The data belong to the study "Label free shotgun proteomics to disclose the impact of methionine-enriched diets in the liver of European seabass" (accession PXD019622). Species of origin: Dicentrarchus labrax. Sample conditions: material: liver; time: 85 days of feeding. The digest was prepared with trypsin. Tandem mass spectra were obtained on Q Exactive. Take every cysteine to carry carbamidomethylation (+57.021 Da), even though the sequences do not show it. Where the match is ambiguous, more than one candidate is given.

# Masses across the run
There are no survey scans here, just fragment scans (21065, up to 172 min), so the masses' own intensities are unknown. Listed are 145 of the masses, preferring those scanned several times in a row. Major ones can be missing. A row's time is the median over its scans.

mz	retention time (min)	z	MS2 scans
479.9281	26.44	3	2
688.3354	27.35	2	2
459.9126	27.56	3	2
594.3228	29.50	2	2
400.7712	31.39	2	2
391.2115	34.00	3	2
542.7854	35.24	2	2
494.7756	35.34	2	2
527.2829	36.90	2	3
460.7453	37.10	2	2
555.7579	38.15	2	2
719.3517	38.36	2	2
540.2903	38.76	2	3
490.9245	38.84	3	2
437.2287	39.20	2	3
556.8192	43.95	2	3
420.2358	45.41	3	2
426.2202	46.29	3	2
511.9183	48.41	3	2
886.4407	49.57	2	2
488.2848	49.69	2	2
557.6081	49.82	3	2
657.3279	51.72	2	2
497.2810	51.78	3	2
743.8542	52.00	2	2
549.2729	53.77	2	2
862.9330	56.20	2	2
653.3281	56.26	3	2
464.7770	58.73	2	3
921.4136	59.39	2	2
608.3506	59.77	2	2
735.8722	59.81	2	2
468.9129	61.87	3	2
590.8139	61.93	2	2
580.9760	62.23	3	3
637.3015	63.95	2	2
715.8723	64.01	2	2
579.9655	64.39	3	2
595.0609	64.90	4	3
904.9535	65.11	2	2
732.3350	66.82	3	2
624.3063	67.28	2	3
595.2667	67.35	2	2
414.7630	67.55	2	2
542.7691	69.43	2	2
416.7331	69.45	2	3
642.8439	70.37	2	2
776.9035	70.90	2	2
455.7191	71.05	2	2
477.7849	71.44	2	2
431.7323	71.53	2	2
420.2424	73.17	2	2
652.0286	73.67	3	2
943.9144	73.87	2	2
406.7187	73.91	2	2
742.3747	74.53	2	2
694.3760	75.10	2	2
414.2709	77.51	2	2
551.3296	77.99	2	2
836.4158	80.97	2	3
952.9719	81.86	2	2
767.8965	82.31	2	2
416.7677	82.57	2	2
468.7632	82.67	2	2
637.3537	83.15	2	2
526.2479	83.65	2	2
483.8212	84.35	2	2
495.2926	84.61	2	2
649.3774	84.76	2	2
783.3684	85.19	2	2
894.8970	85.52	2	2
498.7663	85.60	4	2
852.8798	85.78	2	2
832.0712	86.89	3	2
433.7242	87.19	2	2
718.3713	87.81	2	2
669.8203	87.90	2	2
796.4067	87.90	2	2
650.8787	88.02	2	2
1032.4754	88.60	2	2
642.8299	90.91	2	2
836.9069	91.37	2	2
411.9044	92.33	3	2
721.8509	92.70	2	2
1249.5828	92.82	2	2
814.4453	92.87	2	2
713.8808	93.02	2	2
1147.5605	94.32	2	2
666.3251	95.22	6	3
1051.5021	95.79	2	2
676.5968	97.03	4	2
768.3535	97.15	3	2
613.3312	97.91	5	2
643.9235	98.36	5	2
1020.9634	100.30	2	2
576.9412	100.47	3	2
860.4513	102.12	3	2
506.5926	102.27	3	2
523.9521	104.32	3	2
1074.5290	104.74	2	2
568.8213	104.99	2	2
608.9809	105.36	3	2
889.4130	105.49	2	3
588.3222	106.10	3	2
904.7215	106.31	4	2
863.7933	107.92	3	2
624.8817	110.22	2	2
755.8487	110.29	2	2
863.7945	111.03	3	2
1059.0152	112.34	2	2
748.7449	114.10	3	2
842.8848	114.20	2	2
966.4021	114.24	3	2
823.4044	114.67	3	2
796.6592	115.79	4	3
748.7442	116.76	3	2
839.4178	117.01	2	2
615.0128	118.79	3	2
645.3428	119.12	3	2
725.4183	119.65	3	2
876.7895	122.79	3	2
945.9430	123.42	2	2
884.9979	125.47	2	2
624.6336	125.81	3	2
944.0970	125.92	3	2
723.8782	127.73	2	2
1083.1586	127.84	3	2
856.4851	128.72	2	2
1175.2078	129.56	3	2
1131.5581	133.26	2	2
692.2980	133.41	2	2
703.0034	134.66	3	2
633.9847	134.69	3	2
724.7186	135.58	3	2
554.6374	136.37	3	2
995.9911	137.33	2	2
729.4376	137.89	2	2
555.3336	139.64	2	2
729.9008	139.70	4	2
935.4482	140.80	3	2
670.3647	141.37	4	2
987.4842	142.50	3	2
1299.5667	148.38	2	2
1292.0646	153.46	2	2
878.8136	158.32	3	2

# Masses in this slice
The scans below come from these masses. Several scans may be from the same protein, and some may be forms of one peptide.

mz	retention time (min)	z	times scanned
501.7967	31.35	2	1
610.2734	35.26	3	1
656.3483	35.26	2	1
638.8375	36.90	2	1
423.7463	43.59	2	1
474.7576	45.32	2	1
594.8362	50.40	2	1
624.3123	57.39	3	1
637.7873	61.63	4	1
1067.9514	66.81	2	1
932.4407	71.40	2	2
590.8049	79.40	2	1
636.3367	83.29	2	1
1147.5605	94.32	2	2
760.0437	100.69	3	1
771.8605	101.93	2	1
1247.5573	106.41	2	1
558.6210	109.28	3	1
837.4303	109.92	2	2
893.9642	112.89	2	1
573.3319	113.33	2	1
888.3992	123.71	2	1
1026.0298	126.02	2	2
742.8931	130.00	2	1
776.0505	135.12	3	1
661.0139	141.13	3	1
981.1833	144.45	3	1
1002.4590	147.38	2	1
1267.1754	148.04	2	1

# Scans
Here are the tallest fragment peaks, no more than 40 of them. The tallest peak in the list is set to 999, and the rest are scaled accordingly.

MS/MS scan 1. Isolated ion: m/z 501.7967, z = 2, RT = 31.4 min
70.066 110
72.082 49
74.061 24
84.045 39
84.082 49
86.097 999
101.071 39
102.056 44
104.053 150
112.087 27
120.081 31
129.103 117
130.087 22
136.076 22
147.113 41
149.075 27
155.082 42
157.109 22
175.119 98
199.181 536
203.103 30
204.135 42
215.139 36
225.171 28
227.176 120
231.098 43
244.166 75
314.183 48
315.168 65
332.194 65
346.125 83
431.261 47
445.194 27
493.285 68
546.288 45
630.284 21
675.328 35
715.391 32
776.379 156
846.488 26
Marked peaks: 72.082 -> V immonium, 86.097 -> L/I immonium, 104.053 -> M immonium, 112.087 -> R-NH3 immonium, 157.109 -> y1-H2O, 175.119 -> y1, 315.168 -> int VASG, 493.285 -> p-NH3^2+, 715.391 -> b7, 846.488 -> y8
Best candidate: RLVASGMLR
Confidence in the match: 65%
Close rivals: RQCLLKGK, 10%
Protein: H1.0 linker histone (H10, E6ZGX2), if the peptide is right
Likely co-fragmented peptide: LITEDVQGK [z=2] - 147.113 -> y1, 204.135 -> y2, 227.176 -> b2, 332.194 -> y3, 431.261 -> y4, 546.288 -> y5, 675.328 -> y6, 776.379 -> y7

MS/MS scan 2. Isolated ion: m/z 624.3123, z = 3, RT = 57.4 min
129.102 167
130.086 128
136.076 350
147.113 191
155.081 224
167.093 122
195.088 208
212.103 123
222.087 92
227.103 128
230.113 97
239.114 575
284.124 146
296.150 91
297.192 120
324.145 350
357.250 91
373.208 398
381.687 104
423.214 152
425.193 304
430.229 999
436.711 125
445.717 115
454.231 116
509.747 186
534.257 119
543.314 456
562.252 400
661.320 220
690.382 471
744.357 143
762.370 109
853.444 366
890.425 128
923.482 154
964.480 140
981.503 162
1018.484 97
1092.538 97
Marked peaks: 129.102 -> y1-H2O, 130.086 -> y1-NH3, 136.076 -> Y immonium, 147.113 -> y1, 155.081 -> int GP, 212.103 -> int TQ-H2O, 227.103 -> int PE, 230.113 -> int TQ, 239.114 -> b2, 284.124 -> int GPE, 296.150 -> int HW-CO, 324.145 -> int HW, 373.208 -> y3, 381.687 -> b6^2+, 423.214 -> int WHV, 425.193 -> b3, 430.229 -> y4, 436.711 -> b7-H2O^2+, 445.717 -> b7^2+, 509.747 -> b8^2+, 534.257 -> a4, 543.314 -> y5, 562.252 -> b4, 661.320 -> b5, 690.382 -> y6, 744.357 -> b6-H2O, 762.370 -> b6, 853.444 -> y7, 890.425 -> b7, 964.480 -> y8-NH3, 981.503 -> y8, 1018.484 -> b8, 1092.538 -> y9-NH3
Best candidate: THWHVTQQYFIGPEK
Confidence in the match: 99%
Protein: Dimethylglycine dehydrogenase, mitochondrial (dmgdh, A0A8C4DC00)

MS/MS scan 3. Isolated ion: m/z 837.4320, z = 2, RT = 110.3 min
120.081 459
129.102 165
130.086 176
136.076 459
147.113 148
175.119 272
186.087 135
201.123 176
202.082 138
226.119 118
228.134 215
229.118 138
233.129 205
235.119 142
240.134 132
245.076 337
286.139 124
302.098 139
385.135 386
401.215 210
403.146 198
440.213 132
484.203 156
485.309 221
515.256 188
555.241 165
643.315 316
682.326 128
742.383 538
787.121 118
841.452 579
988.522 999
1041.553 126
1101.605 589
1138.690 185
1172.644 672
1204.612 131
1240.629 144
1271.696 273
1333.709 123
Marked peaks: 120.081 -> F immonium, 175.119 -> y1, 201.123 -> int TV, 228.134 -> int VQ, 245.076 -> b2, 302.098 -> b3, 385.135 -> b4-H2O, 401.215 -> y3, 403.146 -> b4, 484.203 -> b5-H2O, 515.256 -> y4, 555.241 -> b6-H2O, 643.315 -> y5, 742.383 -> y6, 841.452 -> y7, 988.522 -> y8, 1101.605 -> y9, 1172.644 -> y10
Best candidate: DEGTVALFVVQNPER
Confidence in the match: 99%
Protein: 3-hydroxyanthranilate 3,4-dioxygenase (HAAO, A0A8C4GEC1)

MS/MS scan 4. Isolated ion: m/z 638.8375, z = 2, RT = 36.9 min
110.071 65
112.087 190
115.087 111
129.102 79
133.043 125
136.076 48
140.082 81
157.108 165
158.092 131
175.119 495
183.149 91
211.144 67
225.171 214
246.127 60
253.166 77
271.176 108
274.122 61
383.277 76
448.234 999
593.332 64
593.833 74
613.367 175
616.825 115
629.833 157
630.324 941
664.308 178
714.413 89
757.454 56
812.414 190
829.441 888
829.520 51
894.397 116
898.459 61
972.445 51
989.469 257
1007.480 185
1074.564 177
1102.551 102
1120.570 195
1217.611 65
Marked peaks: 112.087 -> R-NH3 immonium, 133.043 -> C(cam) immonium, 157.108 -> y1-H2O, 158.092 -> y1-NH3, 175.119 -> y1, 246.127 -> int CL-CO, 253.166 -> b2-NH3, 271.176 -> y2-NH3, 274.122 -> int CL, 383.277 -> b3, 448.234 -> y3, 613.367 -> b5, 629.833 -> p-H2O^2+, 630.324 -> p-NH3^2+, 664.308 -> y5, 714.413 -> b6, 812.414 -> b7-NH3, 829.441 -> b7, 894.397 -> y7, 972.445 -> b8-NH3, 989.469 -> b8, 1007.480 -> y8, 1074.564 -> a9, 1102.551 -> b9, 1120.570 -> y9
Best candidate: RLLTETDCLR
Confidence in the match: 99%
Protein: 3-hydroxyanthranilate 3,4-dioxygenase (HAAO, A0A8C4GEC1)

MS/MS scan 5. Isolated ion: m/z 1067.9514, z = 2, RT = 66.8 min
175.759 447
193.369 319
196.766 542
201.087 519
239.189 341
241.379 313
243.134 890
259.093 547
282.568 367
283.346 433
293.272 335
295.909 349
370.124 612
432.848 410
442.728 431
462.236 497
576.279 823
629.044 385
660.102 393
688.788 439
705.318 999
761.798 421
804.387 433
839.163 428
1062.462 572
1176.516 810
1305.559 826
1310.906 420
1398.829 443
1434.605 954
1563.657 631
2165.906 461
Marked peaks: 201.087 -> int EA, 243.134 -> b2, 259.093 -> int EE, 462.236 -> y3, 576.279 -> y5, 705.318 -> y6, 804.387 -> y7, 1176.516 -> y11, 1305.559 -> y12, 1434.605 -> y13, 1563.657 -> y14
Best candidate: LEEEAEEEGGEEVEGGWEK
Confidence in the match: 99%
Protein: Eukaryotic translation initiation factor 3 subunit C (EIF3C, E6ZH39)

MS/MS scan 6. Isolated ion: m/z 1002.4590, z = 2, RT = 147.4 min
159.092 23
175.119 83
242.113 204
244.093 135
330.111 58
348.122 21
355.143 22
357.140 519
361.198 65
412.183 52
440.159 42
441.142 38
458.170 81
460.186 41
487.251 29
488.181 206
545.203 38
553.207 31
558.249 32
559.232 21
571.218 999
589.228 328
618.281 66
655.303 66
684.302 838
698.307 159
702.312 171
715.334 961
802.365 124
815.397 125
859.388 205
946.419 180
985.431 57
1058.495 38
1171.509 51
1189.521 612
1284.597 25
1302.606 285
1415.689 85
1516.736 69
Marked peaks: 159.092 -> W immonium, 175.119 -> y1, 242.113 -> b2, 244.093 -> int QD, 330.111 -> int DMT-H2O, 348.122 -> int DMT, 355.143 -> int PPC, 357.140 -> b3, 361.198 -> y2, 460.186 -> a4, 488.181 -> b4, 571.218 -> b5-H2O, 589.228 -> b5, 618.281 -> y4, 684.302 -> b6-H2O, 698.307 -> y5-NH3, 702.312 -> b6, 715.334 -> y5, 802.365 -> y6, 815.397 -> b7, 859.388 -> y7, 946.419 -> y8, 985.431 -> y9-H2O, 1058.495 -> b9, 1171.509 -> y10-H2O, 1189.521 -> y10, 1284.597 -> y11-H2O, 1302.606 -> y11, 1415.689 -> y12, 1516.736 -> y13
Best candidate: (ac)-AQDMTLLWGSGSPPCWR
Confidence in the match: 99%
Protein: Glutathione S-transferase rho (A0A8P4G7K0)

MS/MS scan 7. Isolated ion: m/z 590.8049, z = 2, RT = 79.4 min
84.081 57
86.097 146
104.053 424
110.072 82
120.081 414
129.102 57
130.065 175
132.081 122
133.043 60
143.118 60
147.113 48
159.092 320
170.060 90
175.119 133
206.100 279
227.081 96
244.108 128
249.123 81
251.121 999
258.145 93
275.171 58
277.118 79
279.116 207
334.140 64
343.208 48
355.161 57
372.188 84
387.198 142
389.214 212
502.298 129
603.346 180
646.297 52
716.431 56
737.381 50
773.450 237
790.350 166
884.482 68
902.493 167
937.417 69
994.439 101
Marked peaks: 84.081 -> K-NH3 immonium, 86.097 -> L/I immonium, 104.053 -> M immonium, 120.081 -> F immonium, 129.102 -> y1-H2O, 147.113 -> y1, 249.123 -> int FE-CO, 251.121 -> a2, 258.145 -> y2-NH3, 275.171 -> y2, 277.118 -> int FE, 279.116 -> b2, 334.140 -> int FEG, 372.188 -> y3-NH3, 389.214 -> y3, 502.298 -> y4, 603.346 -> y5, 716.431 -> y6, 773.450 -> y7, 884.482 -> y8-H2O, 902.493 -> y8
Best candidate: MFEGLTLNQK
Confidence in the match: 99%
Protein: Glutathione S-transferase rho (A0A8P4G7K0)

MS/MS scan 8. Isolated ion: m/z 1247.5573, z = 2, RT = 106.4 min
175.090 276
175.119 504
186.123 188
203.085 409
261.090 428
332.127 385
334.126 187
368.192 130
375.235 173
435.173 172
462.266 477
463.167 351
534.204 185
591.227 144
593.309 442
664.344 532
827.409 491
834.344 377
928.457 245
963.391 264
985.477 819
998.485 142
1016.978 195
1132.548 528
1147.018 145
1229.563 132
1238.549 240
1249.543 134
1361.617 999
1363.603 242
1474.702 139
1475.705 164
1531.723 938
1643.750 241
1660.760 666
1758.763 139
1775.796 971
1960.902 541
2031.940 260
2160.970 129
Marked peaks: 175.090 -> a2, 175.119 -> y1, 186.123 -> int GK, 203.085 -> b2, 261.090 -> int ME, 332.127 -> int MEA, 334.126 -> b3, 375.235 -> y3, 435.173 -> a4, 462.266 -> y4, 463.167 -> b4, 534.204 -> b5, 591.227 -> b6, 593.309 -> y5, 664.344 -> y6, 827.409 -> y7, 834.344 -> b8, 928.457 -> y8, 963.391 -> b9, 985.477 -> y9, 1132.548 -> y10, 1229.563 -> y11-NH3, 1238.549 -> p-H2O^2+, 1361.617 -> y12, 1474.702 -> y13, 1475.705 -> y13 iso1, 1531.723 -> y14, 1643.750 -> y15-NH3, 1660.760 -> y15, 1758.763 -> y16-NH3, 1775.796 -> y16, 1960.902 -> y18, 2031.940 -> y19, 2160.970 -> y20
Best candidate: AMMEAGKDEGIDNFGTYAMSSLR
Confidence in the match: 99%
Protein: Dimethylglycine dehydrogenase, mitochondrial (dmgdh, A0A8C4DC00)

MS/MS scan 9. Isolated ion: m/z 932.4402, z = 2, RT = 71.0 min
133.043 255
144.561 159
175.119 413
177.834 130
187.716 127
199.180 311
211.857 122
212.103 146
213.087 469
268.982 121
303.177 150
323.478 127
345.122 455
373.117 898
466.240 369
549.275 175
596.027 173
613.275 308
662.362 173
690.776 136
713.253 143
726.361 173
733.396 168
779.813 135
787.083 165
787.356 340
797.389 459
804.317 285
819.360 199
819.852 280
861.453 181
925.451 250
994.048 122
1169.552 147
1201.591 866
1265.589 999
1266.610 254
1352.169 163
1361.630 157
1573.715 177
Marked peaks: 133.043 -> C(cam) immonium, 175.119 -> y1, 199.180 -> a2, 303.177 -> y2, 373.117 -> int PDC, 466.240 -> y3, 549.275 -> y4-CH4SO, 613.275 -> y4, 662.362 -> y5-CH4SO, 713.253 -> int PDCPNE, 726.361 -> y5, 733.396 -> y6-CH4SO, 787.356 -> y13-CH4SO^2+, 797.389 -> y6, 819.360 -> y13^2+, 861.453 -> y7-CH4SO, 925.451 -> y7, 1201.591 -> y10-CH4SO, 1265.589 -> y10, 1361.630 -> y11-CH4SO
Best candidate: LIPDCPNEQALM(ox)YQR
Confidence in the match: 99%
Protein: Glutathione S-transferase rho (A0A8P4G7K0)

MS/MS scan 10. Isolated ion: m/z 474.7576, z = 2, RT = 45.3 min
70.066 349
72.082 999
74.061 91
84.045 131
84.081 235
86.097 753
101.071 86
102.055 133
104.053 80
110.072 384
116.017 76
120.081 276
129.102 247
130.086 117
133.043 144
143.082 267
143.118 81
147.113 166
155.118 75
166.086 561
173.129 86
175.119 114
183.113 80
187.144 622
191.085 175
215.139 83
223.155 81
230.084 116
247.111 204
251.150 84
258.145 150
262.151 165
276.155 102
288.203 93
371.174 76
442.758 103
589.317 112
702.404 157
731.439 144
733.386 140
Marked peaks: 72.082 -> V immonium, 84.045 -> E-H2O immonium, 84.081 -> K-NH3 immonium, 86.097 -> L/I immonium, 102.055 -> E immonium, 104.053 -> M immonium, 129.102 -> y1-H2O, 130.086 -> y1-NH3, 147.113 -> y1, 183.113 -> b2-CH4SO, 247.111 -> b2, 258.145 -> y2-H2O, 276.155 -> y2, 442.758 -> p-CH4SO^2+, 589.317 -> y5, 702.404 -> y6
Best candidate: VM(ox)IALEEK
Confidence in the match: 99%
Protein: Glutathione S-transferase rho (A0A8P4G7K0)

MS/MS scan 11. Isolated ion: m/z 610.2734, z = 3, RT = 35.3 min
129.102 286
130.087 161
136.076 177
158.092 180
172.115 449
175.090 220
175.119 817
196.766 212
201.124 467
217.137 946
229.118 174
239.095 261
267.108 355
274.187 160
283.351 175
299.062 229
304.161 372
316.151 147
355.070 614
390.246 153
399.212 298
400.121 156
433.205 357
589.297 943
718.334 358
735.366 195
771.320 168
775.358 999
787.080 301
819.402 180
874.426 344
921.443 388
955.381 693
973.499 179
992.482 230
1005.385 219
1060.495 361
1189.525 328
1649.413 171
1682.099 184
Marked peaks: 158.092 -> y1-NH3, 175.119 -> y1, 201.124 -> int EV-CO, 217.137 -> a2, 229.118 -> int EV, 267.108 -> int EH, 304.161 -> y2, 433.205 -> y3, 589.297 -> y5, 718.334 -> y6, 775.358 -> y7, 874.426 -> y8, 955.381 -> b8, 1060.495 -> y10, 1189.525 -> y11
Best candidate: MLEEHEGEVGEGVEER
Confidence in the match: 99%
Protein: U1 small nuclear ribonucleoprotein 70 kDa (A0A8C4DZ78)

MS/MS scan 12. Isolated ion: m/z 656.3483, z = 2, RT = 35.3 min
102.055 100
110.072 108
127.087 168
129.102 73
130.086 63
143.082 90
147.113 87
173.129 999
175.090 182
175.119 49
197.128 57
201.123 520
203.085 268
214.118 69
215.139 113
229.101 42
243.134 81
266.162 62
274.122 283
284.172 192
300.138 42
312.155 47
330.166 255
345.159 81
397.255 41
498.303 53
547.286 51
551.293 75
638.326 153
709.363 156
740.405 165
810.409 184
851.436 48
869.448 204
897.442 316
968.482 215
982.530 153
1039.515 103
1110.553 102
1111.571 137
Marked peaks: 102.055 -> E immonium, 110.072 -> H immonium, 129.102 -> y1-H2O, 130.086 -> y1-NH3, 147.113 -> y1, 173.129 -> a2, 197.128 -> int TL-H2O, 201.123 -> b2, 215.139 -> int TL, 243.134 -> int LE, 266.162 -> y2-H2O, 284.172 -> y2, 312.155 -> b3-H2O, 330.166 -> b3, 397.255 -> y3, 498.303 -> y4, 547.286 -> y9-H2O^2+, 740.405 -> y6, 851.436 -> y7-H2O, 869.448 -> y7, 982.530 -> y8, 1111.571 -> y9
Best candidate: SLELENQTLHK
Confidence in the match: 99%
Protein: Eukaryotic translation elongation factor 1 delta a (guanine nucleotide exchange protein) (eef1da, A0A8C4HKS0)

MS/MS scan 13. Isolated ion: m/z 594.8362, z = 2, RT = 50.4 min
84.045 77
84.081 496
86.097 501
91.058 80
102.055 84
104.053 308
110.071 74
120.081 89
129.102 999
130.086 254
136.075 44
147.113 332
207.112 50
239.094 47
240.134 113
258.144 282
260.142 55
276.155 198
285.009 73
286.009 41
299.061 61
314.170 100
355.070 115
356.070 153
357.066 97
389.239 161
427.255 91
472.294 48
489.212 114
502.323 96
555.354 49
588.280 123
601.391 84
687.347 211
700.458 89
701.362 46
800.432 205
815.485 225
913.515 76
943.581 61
Marked peaks: 84.045 -> E-H2O immonium, 84.081 -> K-NH3 immonium, 86.097 -> L/I immonium, 102.055 -> E immonium, 104.053 -> M immonium, 129.102 -> y1-H2O, 130.086 -> y1-NH3, 147.113 -> y1, 258.144 -> y2-H2O, 260.142 -> int MK, 276.155 -> y2, 314.170 -> int DVV, 389.239 -> y3, 427.255 -> int DVVL, 472.294 -> y8^2+, 489.212 -> b5, 502.323 -> y4, 588.280 -> b6, 601.391 -> y5, 687.347 -> b7, 700.458 -> y6, 800.432 -> b8, 815.485 -> y7, 913.515 -> b9, 943.581 -> y8
Best candidate: GGMKDVVLLEK
Confidence in the match: 99%
Protein: Dimethylglycine dehydrogenase, mitochondrial (dmgdh, A0A8C4DC00)

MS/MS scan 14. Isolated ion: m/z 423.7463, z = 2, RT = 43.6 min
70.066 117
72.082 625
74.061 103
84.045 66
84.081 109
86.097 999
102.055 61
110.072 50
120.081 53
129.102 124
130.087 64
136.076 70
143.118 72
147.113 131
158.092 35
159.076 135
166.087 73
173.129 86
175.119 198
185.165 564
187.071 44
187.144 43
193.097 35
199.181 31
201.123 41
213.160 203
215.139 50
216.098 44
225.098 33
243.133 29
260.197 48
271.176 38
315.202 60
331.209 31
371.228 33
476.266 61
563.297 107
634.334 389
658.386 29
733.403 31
Marked peaks: 72.082 -> V immonium, 86.097 -> L/I immonium, 158.092 -> y1-NH3, 159.076 -> int AS, 175.119 -> y1, 185.165 -> a2, 213.160 -> b2, 216.098 -> int ASG, 271.176 -> y2-NH3, 371.228 -> b4, 476.266 -> y4, 563.297 -> y5, 634.334 -> y6, 733.403 -> y7
Best candidate: LVASGMLR
Confidence in the match: 99%
Protein: H1.0 linker histone (H10, E6ZGX2)

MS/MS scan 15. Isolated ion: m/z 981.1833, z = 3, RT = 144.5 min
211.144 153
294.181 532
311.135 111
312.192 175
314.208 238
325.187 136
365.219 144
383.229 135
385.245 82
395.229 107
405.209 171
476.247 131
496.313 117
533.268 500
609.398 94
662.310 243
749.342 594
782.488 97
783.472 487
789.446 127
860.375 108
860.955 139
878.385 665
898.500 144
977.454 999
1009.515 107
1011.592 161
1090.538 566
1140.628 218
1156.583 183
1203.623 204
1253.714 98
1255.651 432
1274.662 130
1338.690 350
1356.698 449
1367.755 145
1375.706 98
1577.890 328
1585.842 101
Marked peaks: 211.144 -> int PL, 294.181 -> int TPL-H2O, 312.192 -> int TPL, 383.229 -> int PLTA, 405.209 -> y3, 476.247 -> y4, 496.313 -> int PLTAL, 533.268 -> y5, 609.398 -> int PLTALL, 662.310 -> y6, 749.342 -> y7, 860.375 -> y8-H2O, 860.955 -> b16-H2O^2+, 878.385 -> y8, 977.454 -> y9, 1009.515 -> b9, 1090.538 -> y10, 1140.628 -> b21^2+, 1156.583 -> b10, 1203.623 -> y11, 1255.651 -> b11, 1274.662 -> y12, 1338.690 -> b12-H2O, 1356.698 -> b12, 1375.706 -> y13, 1585.842 -> y15
Best candidate: IMSLAVEHQFVTPLTALLVESEGATER
Confidence in the match: 99%
Protein: Inter-alpha-trypsin inhibitor heavy chain 2 (itih2, A0A8C4NZU9)

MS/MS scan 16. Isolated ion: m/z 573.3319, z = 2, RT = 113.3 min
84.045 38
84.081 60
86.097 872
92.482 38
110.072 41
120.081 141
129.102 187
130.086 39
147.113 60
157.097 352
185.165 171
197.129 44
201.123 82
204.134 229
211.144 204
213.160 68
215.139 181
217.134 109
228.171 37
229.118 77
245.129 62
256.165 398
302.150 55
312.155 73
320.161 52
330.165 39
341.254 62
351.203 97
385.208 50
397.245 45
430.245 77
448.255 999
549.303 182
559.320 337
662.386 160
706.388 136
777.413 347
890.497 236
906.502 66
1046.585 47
Marked peaks: 84.081 -> K-NH3 immonium, 86.097 -> L/I immonium, 120.081 -> F immonium, 129.102 -> a2, 130.086 -> y1-NH3, 147.113 -> y1, 157.097 -> b2, 185.165 -> int VI-CO, 197.129 -> int LT-H2O, 201.123 -> int ID-CO, 204.134 -> y2, 213.160 -> int VI, 215.139 -> int LT, 217.134 -> int PF-CO, 228.171 -> a3, 229.118 -> int ID, 245.129 -> int PF, 256.165 -> b3, 302.150 -> int PFG, 312.155 -> int DLT-H2O, 330.165 -> int DLT, 351.203 -> y3, 385.208 -> int GVID, 430.245 -> y4-H2O, 448.255 -> y4, 549.303 -> y5, 662.386 -> y6, 777.413 -> y7, 890.497 -> y8, 1046.585 -> y10
Best candidate: VGVIDLTPFGK
Confidence in the match: 99%
Protein: Dimethylglycine dehydrogenase, mitochondrial (dmgdh, A0A8C4DC00)

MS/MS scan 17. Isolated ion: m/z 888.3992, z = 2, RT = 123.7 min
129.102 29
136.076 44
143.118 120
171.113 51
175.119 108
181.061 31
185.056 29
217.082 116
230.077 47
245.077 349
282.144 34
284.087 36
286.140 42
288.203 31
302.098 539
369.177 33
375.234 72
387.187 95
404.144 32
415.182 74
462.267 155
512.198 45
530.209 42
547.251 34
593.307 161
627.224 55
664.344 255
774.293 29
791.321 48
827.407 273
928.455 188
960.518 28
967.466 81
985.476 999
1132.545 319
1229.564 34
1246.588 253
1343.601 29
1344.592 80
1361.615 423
Compared with scan 8, the neutral mass is about 718.32 Da lighter. Recurring here: scan 8's y4, y5, y6, y7, y8, y9, y10 and y12. Moved by the same mass: that scan's b9 to 245.077 (b2 here).
Marked peaks: 136.076 -> Y immonium, 143.118 -> int GI-CO, 171.113 -> int GI, 175.119 -> y1, 217.082 -> a2, 230.077 -> int DN, 245.077 -> b2, 284.087 -> b3-H2O, 286.140 -> int GID, 288.203 -> y2, 302.098 -> b3, 375.234 -> y3, 387.187 -> a4, 415.182 -> b4, 462.267 -> y4, 512.198 -> b5-H2O, 530.209 -> b5, 593.307 -> y5, 627.224 -> b6-NH3, 664.344 -> y6, 774.293 -> b7-NH3, 791.321 -> b7, 827.407 -> y7, 928.455 -> y8, 967.466 -> y9-H2O, 985.476 -> y9, 1132.545 -> y10, 1229.564 -> y11-NH3, 1246.588 -> y11, 1343.601 -> y12-H2O, 1344.592 -> y12-NH3, 1361.615 -> y12
Best candidate: DEGIDNFGTYAMSSLR
Confidence in the match: 99%
Protein: Dimethylglycine dehydrogenase, mitochondrial (dmgdh, A0A8C4DC00)

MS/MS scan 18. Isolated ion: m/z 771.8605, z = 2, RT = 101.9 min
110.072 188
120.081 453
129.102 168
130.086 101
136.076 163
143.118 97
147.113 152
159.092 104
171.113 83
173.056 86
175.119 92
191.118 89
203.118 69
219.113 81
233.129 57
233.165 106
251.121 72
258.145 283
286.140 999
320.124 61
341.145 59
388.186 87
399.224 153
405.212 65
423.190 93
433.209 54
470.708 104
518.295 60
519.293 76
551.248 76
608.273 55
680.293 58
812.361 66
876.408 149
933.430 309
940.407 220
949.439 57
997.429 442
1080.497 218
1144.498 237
Marked peaks: 120.081 -> F immonium, 129.102 -> y1-H2O, 130.086 -> y1-NH3, 136.076 -> Y immonium, 143.118 -> int GL-CO, 147.113 -> y1, 171.113 -> int GL, 173.056 -> b2, 258.145 -> a3, 286.140 -> b3, 399.224 -> b4, 423.190 -> y3, 470.708 -> y7^2+, 551.248 -> y4, 680.293 -> y5, 876.408 -> y7-CH4SO, 933.430 -> y8-CH4SO, 940.407 -> y7, 997.429 -> y8, 1080.497 -> y9-CH4SO, 1144.498 -> y9
Best candidate: DGLLFGPYEQM(ox)EK
Confidence in the match: 99%
Protein: Dimethylglycine dehydrogenase, mitochondrial (dmgdh, A0A8C4DC00)

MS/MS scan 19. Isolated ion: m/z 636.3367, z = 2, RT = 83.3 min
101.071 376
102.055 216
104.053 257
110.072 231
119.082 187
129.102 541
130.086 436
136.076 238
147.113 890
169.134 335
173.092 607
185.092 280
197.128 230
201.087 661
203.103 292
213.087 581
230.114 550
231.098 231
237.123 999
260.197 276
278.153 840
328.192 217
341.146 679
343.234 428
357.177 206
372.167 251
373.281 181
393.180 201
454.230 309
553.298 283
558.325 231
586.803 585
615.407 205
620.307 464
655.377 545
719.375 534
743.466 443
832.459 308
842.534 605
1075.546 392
Marked peaks: 101.071 -> Q immonium, 104.053 -> M immonium, 129.102 -> y1-H2O, 130.086 -> y1-NH3, 147.113 -> y1, 169.134 -> a2, 197.128 -> b2, 278.153 -> y2, 341.146 -> int PDQ, 357.177 -> int DQL, 393.180 -> y3, 454.230 -> int PDQL, 553.298 -> b5, 586.803 -> y10^2+, 620.307 -> y5, 719.375 -> y6, 832.459 -> y7, 1075.546 -> y9
Best candidate: VPDQLVNLDMK
Confidence in the match: 99%
Protein: Transmembrane p24 trafficking protein 10 (tmed10, A0A8C4F0I8)
Likely co-fragmented peptide: AETQVQELLLK [z=2] - 201.087 -> b2, 260.197 -> y2, 373.281 -> y3, 615.407 -> y5, 743.466 -> y6, 842.534 -> y7

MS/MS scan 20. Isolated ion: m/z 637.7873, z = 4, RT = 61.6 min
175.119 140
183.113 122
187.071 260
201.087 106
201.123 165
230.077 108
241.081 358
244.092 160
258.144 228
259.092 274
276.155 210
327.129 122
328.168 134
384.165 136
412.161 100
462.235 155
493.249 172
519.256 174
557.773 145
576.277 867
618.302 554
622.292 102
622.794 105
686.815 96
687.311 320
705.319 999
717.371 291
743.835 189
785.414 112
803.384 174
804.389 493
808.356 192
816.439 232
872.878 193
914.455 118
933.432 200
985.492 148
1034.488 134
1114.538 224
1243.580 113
Compared with scan 5, the neutral mass is about 413.23 Da heavier. Shared peaks include that scan's y3, y5, y6 and y7.
Marked peaks: 187.071 -> int EG, 201.087 -> int EA, 241.081 -> int EE-H2O, 244.092 -> int EGG, 258.144 -> b2, 259.092 -> int EE, 276.155 -> y2, 462.235 -> y3, 493.249 -> b8^2+, 519.256 -> y4, 557.773 -> b9^2+, 576.277 -> y5, 622.292 -> b10^2+, 622.794 -> b10^2+ iso1, 686.815 -> b11^2+, 687.311 -> y6-H2O, 705.319 -> y6, 743.835 -> b13^2+, 785.414 -> b6, 804.389 -> y7, 808.356 -> b14^2+, 872.878 -> b15^2+, 914.455 -> b7, 933.432 -> y8, 985.492 -> b8, 1114.538 -> b9, 1243.580 -> b10
Best candidate: KERLEEEAEEEGGEEVEGGWEK
Confidence in the match: 99%
Protein: Eukaryotic translation initiation factor 3 subunit C (EIF3C, E6ZH39)
Likely co-fragmented peptide: DNPMVVPVCSR [z=2] - 175.119 -> y1, 230.077 -> b2, 327.129 -> b3, 618.302 -> y5, 717.371 -> y6, 816.439 -> y7

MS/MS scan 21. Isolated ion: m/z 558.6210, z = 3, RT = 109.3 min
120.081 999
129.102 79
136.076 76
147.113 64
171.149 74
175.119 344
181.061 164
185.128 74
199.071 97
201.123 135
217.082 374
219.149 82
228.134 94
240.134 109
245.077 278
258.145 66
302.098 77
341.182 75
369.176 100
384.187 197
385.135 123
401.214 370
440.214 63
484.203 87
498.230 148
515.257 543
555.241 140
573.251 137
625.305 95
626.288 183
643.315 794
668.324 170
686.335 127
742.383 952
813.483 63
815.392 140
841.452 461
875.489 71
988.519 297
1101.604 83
The same neutral mass as scan 3, in a different charge state. The peaks in common include that scan's y1, y3, y4, y5, y6, y7, y8 and y9.
Marked peaks: 120.081 -> F immonium, 175.119 -> y1, 185.128 -> int AL, 201.123 -> int TV, 217.082 -> a2, 228.134 -> int VQ, 240.134 -> int GTV-H2O, 245.077 -> b2, 258.145 -> int GTV, 302.098 -> b3, 384.187 -> y3-NH3, 385.135 -> b4-H2O, 401.214 -> y3, 484.203 -> b5-H2O, 498.230 -> y4-NH3, 515.257 -> y4, 555.241 -> b6-H2O, 573.251 -> b6, 625.305 -> y5-H2O, 626.288 -> y5-NH3, 643.315 -> y5, 668.324 -> b7-H2O, 686.335 -> b7, 742.383 -> y6, 815.392 -> b8-H2O, 841.452 -> y7, 988.519 -> y8, 1101.604 -> y9
Best candidate: DEGTVALFVVQNPER
Confidence in the match: 99%
Protein: 3-hydroxyanthranilate 3,4-dioxygenase (HAAO, A0A8C4GEC1)

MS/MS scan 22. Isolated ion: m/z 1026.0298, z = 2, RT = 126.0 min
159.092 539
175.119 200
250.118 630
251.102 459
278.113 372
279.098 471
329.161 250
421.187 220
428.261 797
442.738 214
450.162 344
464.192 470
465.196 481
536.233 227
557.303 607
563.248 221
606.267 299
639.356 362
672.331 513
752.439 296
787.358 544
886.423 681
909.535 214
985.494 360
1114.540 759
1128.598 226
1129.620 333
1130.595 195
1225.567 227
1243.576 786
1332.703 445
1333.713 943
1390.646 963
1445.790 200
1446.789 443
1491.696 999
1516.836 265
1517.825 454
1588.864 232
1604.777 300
Marked peaks: 159.092 -> W immonium, 250.118 -> a2, 278.113 -> b2, 329.161 -> int WAA, 421.187 -> int YWA, 464.192 -> b3, 606.267 -> b5, 639.356 -> y7, 752.439 -> y8, 1332.703 -> y14, 1445.790 -> y15, 1516.836 -> y16
Best candidate: NYWAAIGFGYGVIHAGGIGK
Confidence in the match: 90%
Protein: Dimethylglycine dehydrogenase, mitochondrial (dmgdh, A0A8C4DC00)

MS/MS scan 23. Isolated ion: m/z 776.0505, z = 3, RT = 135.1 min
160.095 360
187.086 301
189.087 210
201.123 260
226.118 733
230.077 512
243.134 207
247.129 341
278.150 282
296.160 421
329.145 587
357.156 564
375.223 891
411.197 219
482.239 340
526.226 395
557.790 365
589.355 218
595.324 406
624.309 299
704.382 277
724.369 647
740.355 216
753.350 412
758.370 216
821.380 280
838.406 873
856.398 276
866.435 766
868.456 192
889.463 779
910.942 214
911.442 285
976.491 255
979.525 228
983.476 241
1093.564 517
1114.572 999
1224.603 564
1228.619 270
Marked peaks: 189.087 -> b2, 247.129 -> y2, 278.150 -> int PPT-H2O, 296.160 -> int PPT, 357.156 -> b3-H2O, 375.223 -> y3, 411.197 -> int PQGQ, 482.239 -> int WPPT, 526.226 -> int PQGQD, 557.790 -> y10^2+, 589.355 -> y5, 595.324 -> int PPTWL, 704.382 -> y6, 724.369 -> int PPTWLE, 856.398 -> b7, 889.463 -> y8, 976.491 -> y17^2+, 1114.572 -> y10, 1228.619 -> y11
Best candidate: TSWPPTWLENPQGQDTLKDI
Confidence in the match: 99%
Protein: Glutathione S-transferase rho (A0A8P4G7K0)

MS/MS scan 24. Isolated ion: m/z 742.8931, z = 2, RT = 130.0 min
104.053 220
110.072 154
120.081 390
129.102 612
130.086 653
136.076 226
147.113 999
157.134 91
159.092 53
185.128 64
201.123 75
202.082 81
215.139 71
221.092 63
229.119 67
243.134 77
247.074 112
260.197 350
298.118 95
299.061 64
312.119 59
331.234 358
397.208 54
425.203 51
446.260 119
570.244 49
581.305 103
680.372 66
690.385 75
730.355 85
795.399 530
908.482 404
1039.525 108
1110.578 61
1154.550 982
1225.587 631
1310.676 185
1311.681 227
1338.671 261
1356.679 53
Marked peaks: 104.053 -> M immonium, 129.102 -> y1-H2O, 130.086 -> y1-NH3, 147.113 -> y1, 157.134 -> int AL-CO, 185.128 -> int AL, 201.123 -> int DL-CO, 229.119 -> int DL, 247.074 -> int MD, 260.197 -> y2, 312.119 -> b3, 331.234 -> y3, 397.208 -> a4, 425.203 -> b4, 446.260 -> y4, 581.305 -> b5, 680.372 -> b6, 690.385 -> y6, 795.399 -> b7, 908.482 -> b8, 1039.525 -> b9, 1154.550 -> b10, 1225.587 -> b11, 1310.676 -> a12, 1311.681 -> a12 iso1, 1338.671 -> b12
Best candidate: (pyro)-QEALRVDLMDALK
Confidence in the match: 99%
Protein: F-actin-capping protein subunit beta (capzb, A0A8C4EBM5)

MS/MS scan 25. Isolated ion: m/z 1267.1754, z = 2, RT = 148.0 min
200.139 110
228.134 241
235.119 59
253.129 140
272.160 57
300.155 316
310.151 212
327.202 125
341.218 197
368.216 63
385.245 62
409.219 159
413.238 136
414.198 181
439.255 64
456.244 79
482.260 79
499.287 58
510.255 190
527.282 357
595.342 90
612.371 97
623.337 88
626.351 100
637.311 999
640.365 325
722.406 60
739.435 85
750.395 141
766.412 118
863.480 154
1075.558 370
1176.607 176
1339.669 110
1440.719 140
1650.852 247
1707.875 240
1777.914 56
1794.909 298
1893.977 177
Marked peaks: 200.139 -> int IN-CO, 228.134 -> int IN, 235.119 -> y2-H2O, 253.129 -> y2, 272.160 -> a3, 300.155 -> b3, 310.151 -> y3, 327.202 -> int NIV, 341.218 -> int IIN, 385.245 -> a4, 409.219 -> y4, 413.238 -> b4, 439.255 -> int PDLL, 456.244 -> int DIIN, 499.287 -> a5, 510.255 -> b5-NH3, 527.282 -> b5, 612.371 -> a6, 623.337 -> b6-NH3, 637.311 -> y6, 640.365 -> b6, 722.406 -> b7-NH3, 739.435 -> b7, 750.395 -> y7, 863.480 -> y8, 1075.558 -> y10, 1176.607 -> y11, 1339.669 -> y12, 1440.719 -> y13, 1650.852 -> y15, 1707.875 -> y16, 1794.909 -> y17, 1893.977 -> y18
Best candidate: ADIINIVSGPITYTPDLLPMVGPH
Confidence in the match: 99%
Protein: Dimethylglycine dehydrogenase, mitochondrial (dmgdh, A0A8C4DC00)

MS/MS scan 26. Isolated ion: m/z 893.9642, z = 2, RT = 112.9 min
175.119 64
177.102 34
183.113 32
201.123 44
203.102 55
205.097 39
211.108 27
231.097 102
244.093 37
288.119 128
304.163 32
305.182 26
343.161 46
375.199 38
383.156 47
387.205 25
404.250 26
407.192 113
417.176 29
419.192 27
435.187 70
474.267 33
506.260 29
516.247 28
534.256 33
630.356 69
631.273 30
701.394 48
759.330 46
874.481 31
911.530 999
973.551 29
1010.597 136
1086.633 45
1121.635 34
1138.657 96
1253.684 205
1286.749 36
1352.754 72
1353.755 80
Marked peaks: 175.119 -> y1, 177.102 -> int GF-CO, 203.102 -> a2, 205.097 -> int GF, 231.097 -> b2, 244.093 -> int DQ, 288.119 -> b3, 304.163 -> y2, 343.161 -> int VDQ, 375.199 -> y3, 407.192 -> a4, 417.176 -> b4-H2O, 419.192 -> int GFVD, 435.187 -> b4, 474.267 -> y4, 506.260 -> a5, 516.247 -> b5-H2O, 534.256 -> b5, 630.356 -> y6, 631.273 -> b6-H2O, 701.394 -> y7, 759.330 -> b7-H2O, 911.530 -> y9, 1010.597 -> y10, 1121.635 -> y11-NH3, 1138.657 -> y11, 1253.684 -> y12, 1352.754 -> y13, 1353.755 -> y13 iso1
Best candidate: TEGFVDQVPLAGVVAER
Confidence in the match: 90%
Protein: Acyl-coenzyme A thioesterase 4 (LOC127353894, A0A8C4ESF6)

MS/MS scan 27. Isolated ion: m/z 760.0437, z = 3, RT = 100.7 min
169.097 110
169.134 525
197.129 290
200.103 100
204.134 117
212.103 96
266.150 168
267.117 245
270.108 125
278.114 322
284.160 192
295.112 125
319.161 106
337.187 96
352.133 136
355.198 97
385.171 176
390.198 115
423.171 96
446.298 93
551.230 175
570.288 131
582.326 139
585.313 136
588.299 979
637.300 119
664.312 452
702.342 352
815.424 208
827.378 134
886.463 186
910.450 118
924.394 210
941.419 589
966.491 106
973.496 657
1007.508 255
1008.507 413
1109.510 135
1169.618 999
Marked peaks: 169.097 -> int PA, 169.134 -> int PV-CO, 197.129 -> int PV, 200.103 -> int AQ, 204.134 -> y2, 212.103 -> int NP, 266.150 -> int PAP, 267.117 -> a2, 278.114 -> int YN, 284.160 -> int PVS, 295.112 -> b2, 319.161 -> y3, 352.133 -> b3, 355.198 -> int APVS, 385.171 -> int PTAD, 390.198 -> y4, 423.171 -> b4, 551.230 -> b5, 570.288 -> y6-H2O, 582.326 -> int PVSALN, 585.313 -> y12^2+, 588.299 -> y6, 664.312 -> b6, 702.342 -> y7, 815.424 -> y8, 827.378 -> b7, 886.463 -> y9, 924.394 -> b8-NH3, 941.419 -> b8, 973.496 -> y10, 1109.510 -> b10, 1169.618 -> y12
Best candidate: MYGAQIYNPAPVSALNPTADGK
Confidence in the match: 99%
Protein: Dimethylglycine dehydrogenase, mitochondrial (dmgdh, A0A8C4DC00)

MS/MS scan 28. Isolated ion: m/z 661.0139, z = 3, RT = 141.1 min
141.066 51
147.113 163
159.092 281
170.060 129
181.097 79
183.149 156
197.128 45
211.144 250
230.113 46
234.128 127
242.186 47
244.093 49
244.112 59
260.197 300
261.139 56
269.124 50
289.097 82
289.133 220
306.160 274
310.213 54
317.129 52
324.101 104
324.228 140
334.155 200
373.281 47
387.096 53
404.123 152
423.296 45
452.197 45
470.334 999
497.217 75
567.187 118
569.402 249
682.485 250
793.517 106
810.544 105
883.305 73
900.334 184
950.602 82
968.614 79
Marked peaks: 147.113 -> y1, 159.092 -> W immonium, 183.149 -> int PI-CO, 197.128 -> int VP, 211.144 -> int PI, 230.113 -> int TQ, 242.186 -> y2-H2O, 244.093 -> int QD, 260.197 -> y2, 289.097 -> int CQ, 306.160 -> a2, 310.213 -> int LVP, 324.101 -> int YC, 324.228 -> int PII, 334.155 -> b2, 373.281 -> y3, 404.123 -> int CQD, 423.296 -> int LVPI, 470.334 -> y4, 497.217 -> b3, 567.187 -> int YCQD, 569.402 -> y5, 682.485 -> y6, 793.517 -> y7-NH3, 810.544 -> y7, 883.305 -> b6-NH3, 900.334 -> b6, 950.602 -> y9-H2O, 968.614 -> y9
Best candidate: WFYCQDLGTQLVPIIK
Confidence in the match: 99%
Protein: 3-hydroxyanthranilate 3,4-dioxygenase (HAAO, A0A8C4GEC1)

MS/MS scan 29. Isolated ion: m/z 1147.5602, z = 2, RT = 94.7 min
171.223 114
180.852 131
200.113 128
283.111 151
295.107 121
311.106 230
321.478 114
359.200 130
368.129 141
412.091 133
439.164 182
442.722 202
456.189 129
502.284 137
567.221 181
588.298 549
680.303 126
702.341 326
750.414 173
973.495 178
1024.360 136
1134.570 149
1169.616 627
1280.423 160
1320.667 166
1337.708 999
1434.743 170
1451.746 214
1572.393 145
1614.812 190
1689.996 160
Relative to scan 27, this peptide measures about 16.00 Da heavier. The peaks in common include that scan's y6, y7, y10 and y12. Moved by the same mass: scan 27's b2 to 311.106, b3 to 368.129, b4 to 439.164, b5 to 567.221, b6 to 680.303.
Marked peaks: 283.111 -> a2, 311.106 -> b2, 368.129 -> b3, 439.164 -> b4, 567.221 -> b5, 588.298 -> y6, 680.303 -> b6, 702.341 -> y7, 973.495 -> y10, 1169.616 -> y12, 1320.667 -> y14-NH3, 1337.708 -> y14, 1451.746 -> y15, 1614.812 -> y16
Best candidate: M(ox)YGAQIYNPAPVSALNPTADGK
Confidence in the match: 99%
Protein: Dimethylglycine dehydrogenase, mitochondrial (dmgdh, A0A8C4DC00)

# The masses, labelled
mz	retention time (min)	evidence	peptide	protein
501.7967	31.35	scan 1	RLVASGMLR (uncertain)	H10, if the peptide is right
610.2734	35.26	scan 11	MLEEHEGEVGEGVEER	U1 small nuclear ribonucleoprotein 70 kDa (A0A8C4DZ78)
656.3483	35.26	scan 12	SLELENQTLHK	eef1da
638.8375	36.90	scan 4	RLLTETDCLR	HAAO
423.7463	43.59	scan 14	LVASGMLR	H10
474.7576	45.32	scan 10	VM(ox)IALEEK	Glutathione S-transferase rho (A0A8P4G7K0)
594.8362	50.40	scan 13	GGMKDVVLLEK	dmgdh
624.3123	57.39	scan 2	THWHVTQQYFIGPEK	dmgdh
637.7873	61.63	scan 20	KERLEEEAEEEGGEEVEGGWEK	EIF3C
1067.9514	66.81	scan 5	LEEEAEEEGGEEVEGGWEK	EIF3C
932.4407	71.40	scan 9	LIPDCPNEQALM(ox)YQR	Glutathione S-transferase rho (A0A8P4G7K0)
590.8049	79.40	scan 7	MFEGLTLNQK	Glutathione S-transferase rho (A0A8P4G7K0)
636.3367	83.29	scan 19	VPDQLVNLDMK	tmed10
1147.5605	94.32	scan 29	M(ox)YGAQIYNPAPVSALNPTADGK	dmgdh
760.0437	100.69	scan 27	MYGAQIYNPAPVSALNPTADGK	dmgdh
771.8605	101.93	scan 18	DGLLFGPYEQM(ox)EK	dmgdh
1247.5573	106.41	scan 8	AMMEAGKDEGIDNFGTYAMSSLR	dmgdh
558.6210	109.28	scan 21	DEGTVALFVVQNPER	HAAO
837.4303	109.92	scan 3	DEGTVALFVVQNPER	HAAO
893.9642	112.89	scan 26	TEGFVDQVPLAGVVAER	Acyl-coenzyme A thioesterase 4 (A0A8C4ESF6)
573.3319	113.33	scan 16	VGVIDLTPFGK	dmgdh
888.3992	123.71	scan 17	DEGIDNFGTYAMSSLR	dmgdh
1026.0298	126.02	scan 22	NYWAAIGFGYGVIHAGGIGK	dmgdh
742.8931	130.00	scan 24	(pyro)-QEALRVDLMDALK	capzb
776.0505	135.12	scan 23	TSWPPTWLENPQGQDTLKDI	Glutathione S-transferase rho (A0A8P4G7K0)
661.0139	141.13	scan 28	WFYCQDLGTQLVPIIK	HAAO
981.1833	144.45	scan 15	IMSLAVEHQFVTPLTALLVESEGATER	itih2
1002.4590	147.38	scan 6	(ac)-AQDMTLLWGSGSPPCWR	Glutathione S-transferase rho (A0A8P4G7K0)
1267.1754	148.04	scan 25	ADIINIVSGPITYTPDLLPMVGPH	dmgdh

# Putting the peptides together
- Scans 2, 8, 13, 16, 17, 18, 22, 25, 27 and 29: 9 peptides of Dimethylglycine dehydrogenase, mitochondrial (dmgdh, A0A8C4DC00). These scans cover residues 76-86, 159-173, 213-234, 310-322, 367-390, 395-414, 534-544 and 702-724 of its 870 residues.
- Scans 3, 4, 21 and 28: 3 peptides of 3-hydroxyanthranilate 3,4-dioxygenase (HAAO, A0A8C4GEC1). These scans cover residues 111-120, 134-149 and 270-284 of its 287 residues.
- Scans 5 and 20: 2 peptides of Eukaryotic translation initiation factor 3 subunit C (EIF3C, E6ZH39). These scans cover residues 283-304 of its 938 residues.
- Scans 6, 7, 9, 10 and 23: 5 peptides of Glutathione S-transferase rho (A0A8P4G7K0). These scans cover residues 2-26, 66-90 and 184-203 of its 203 residues.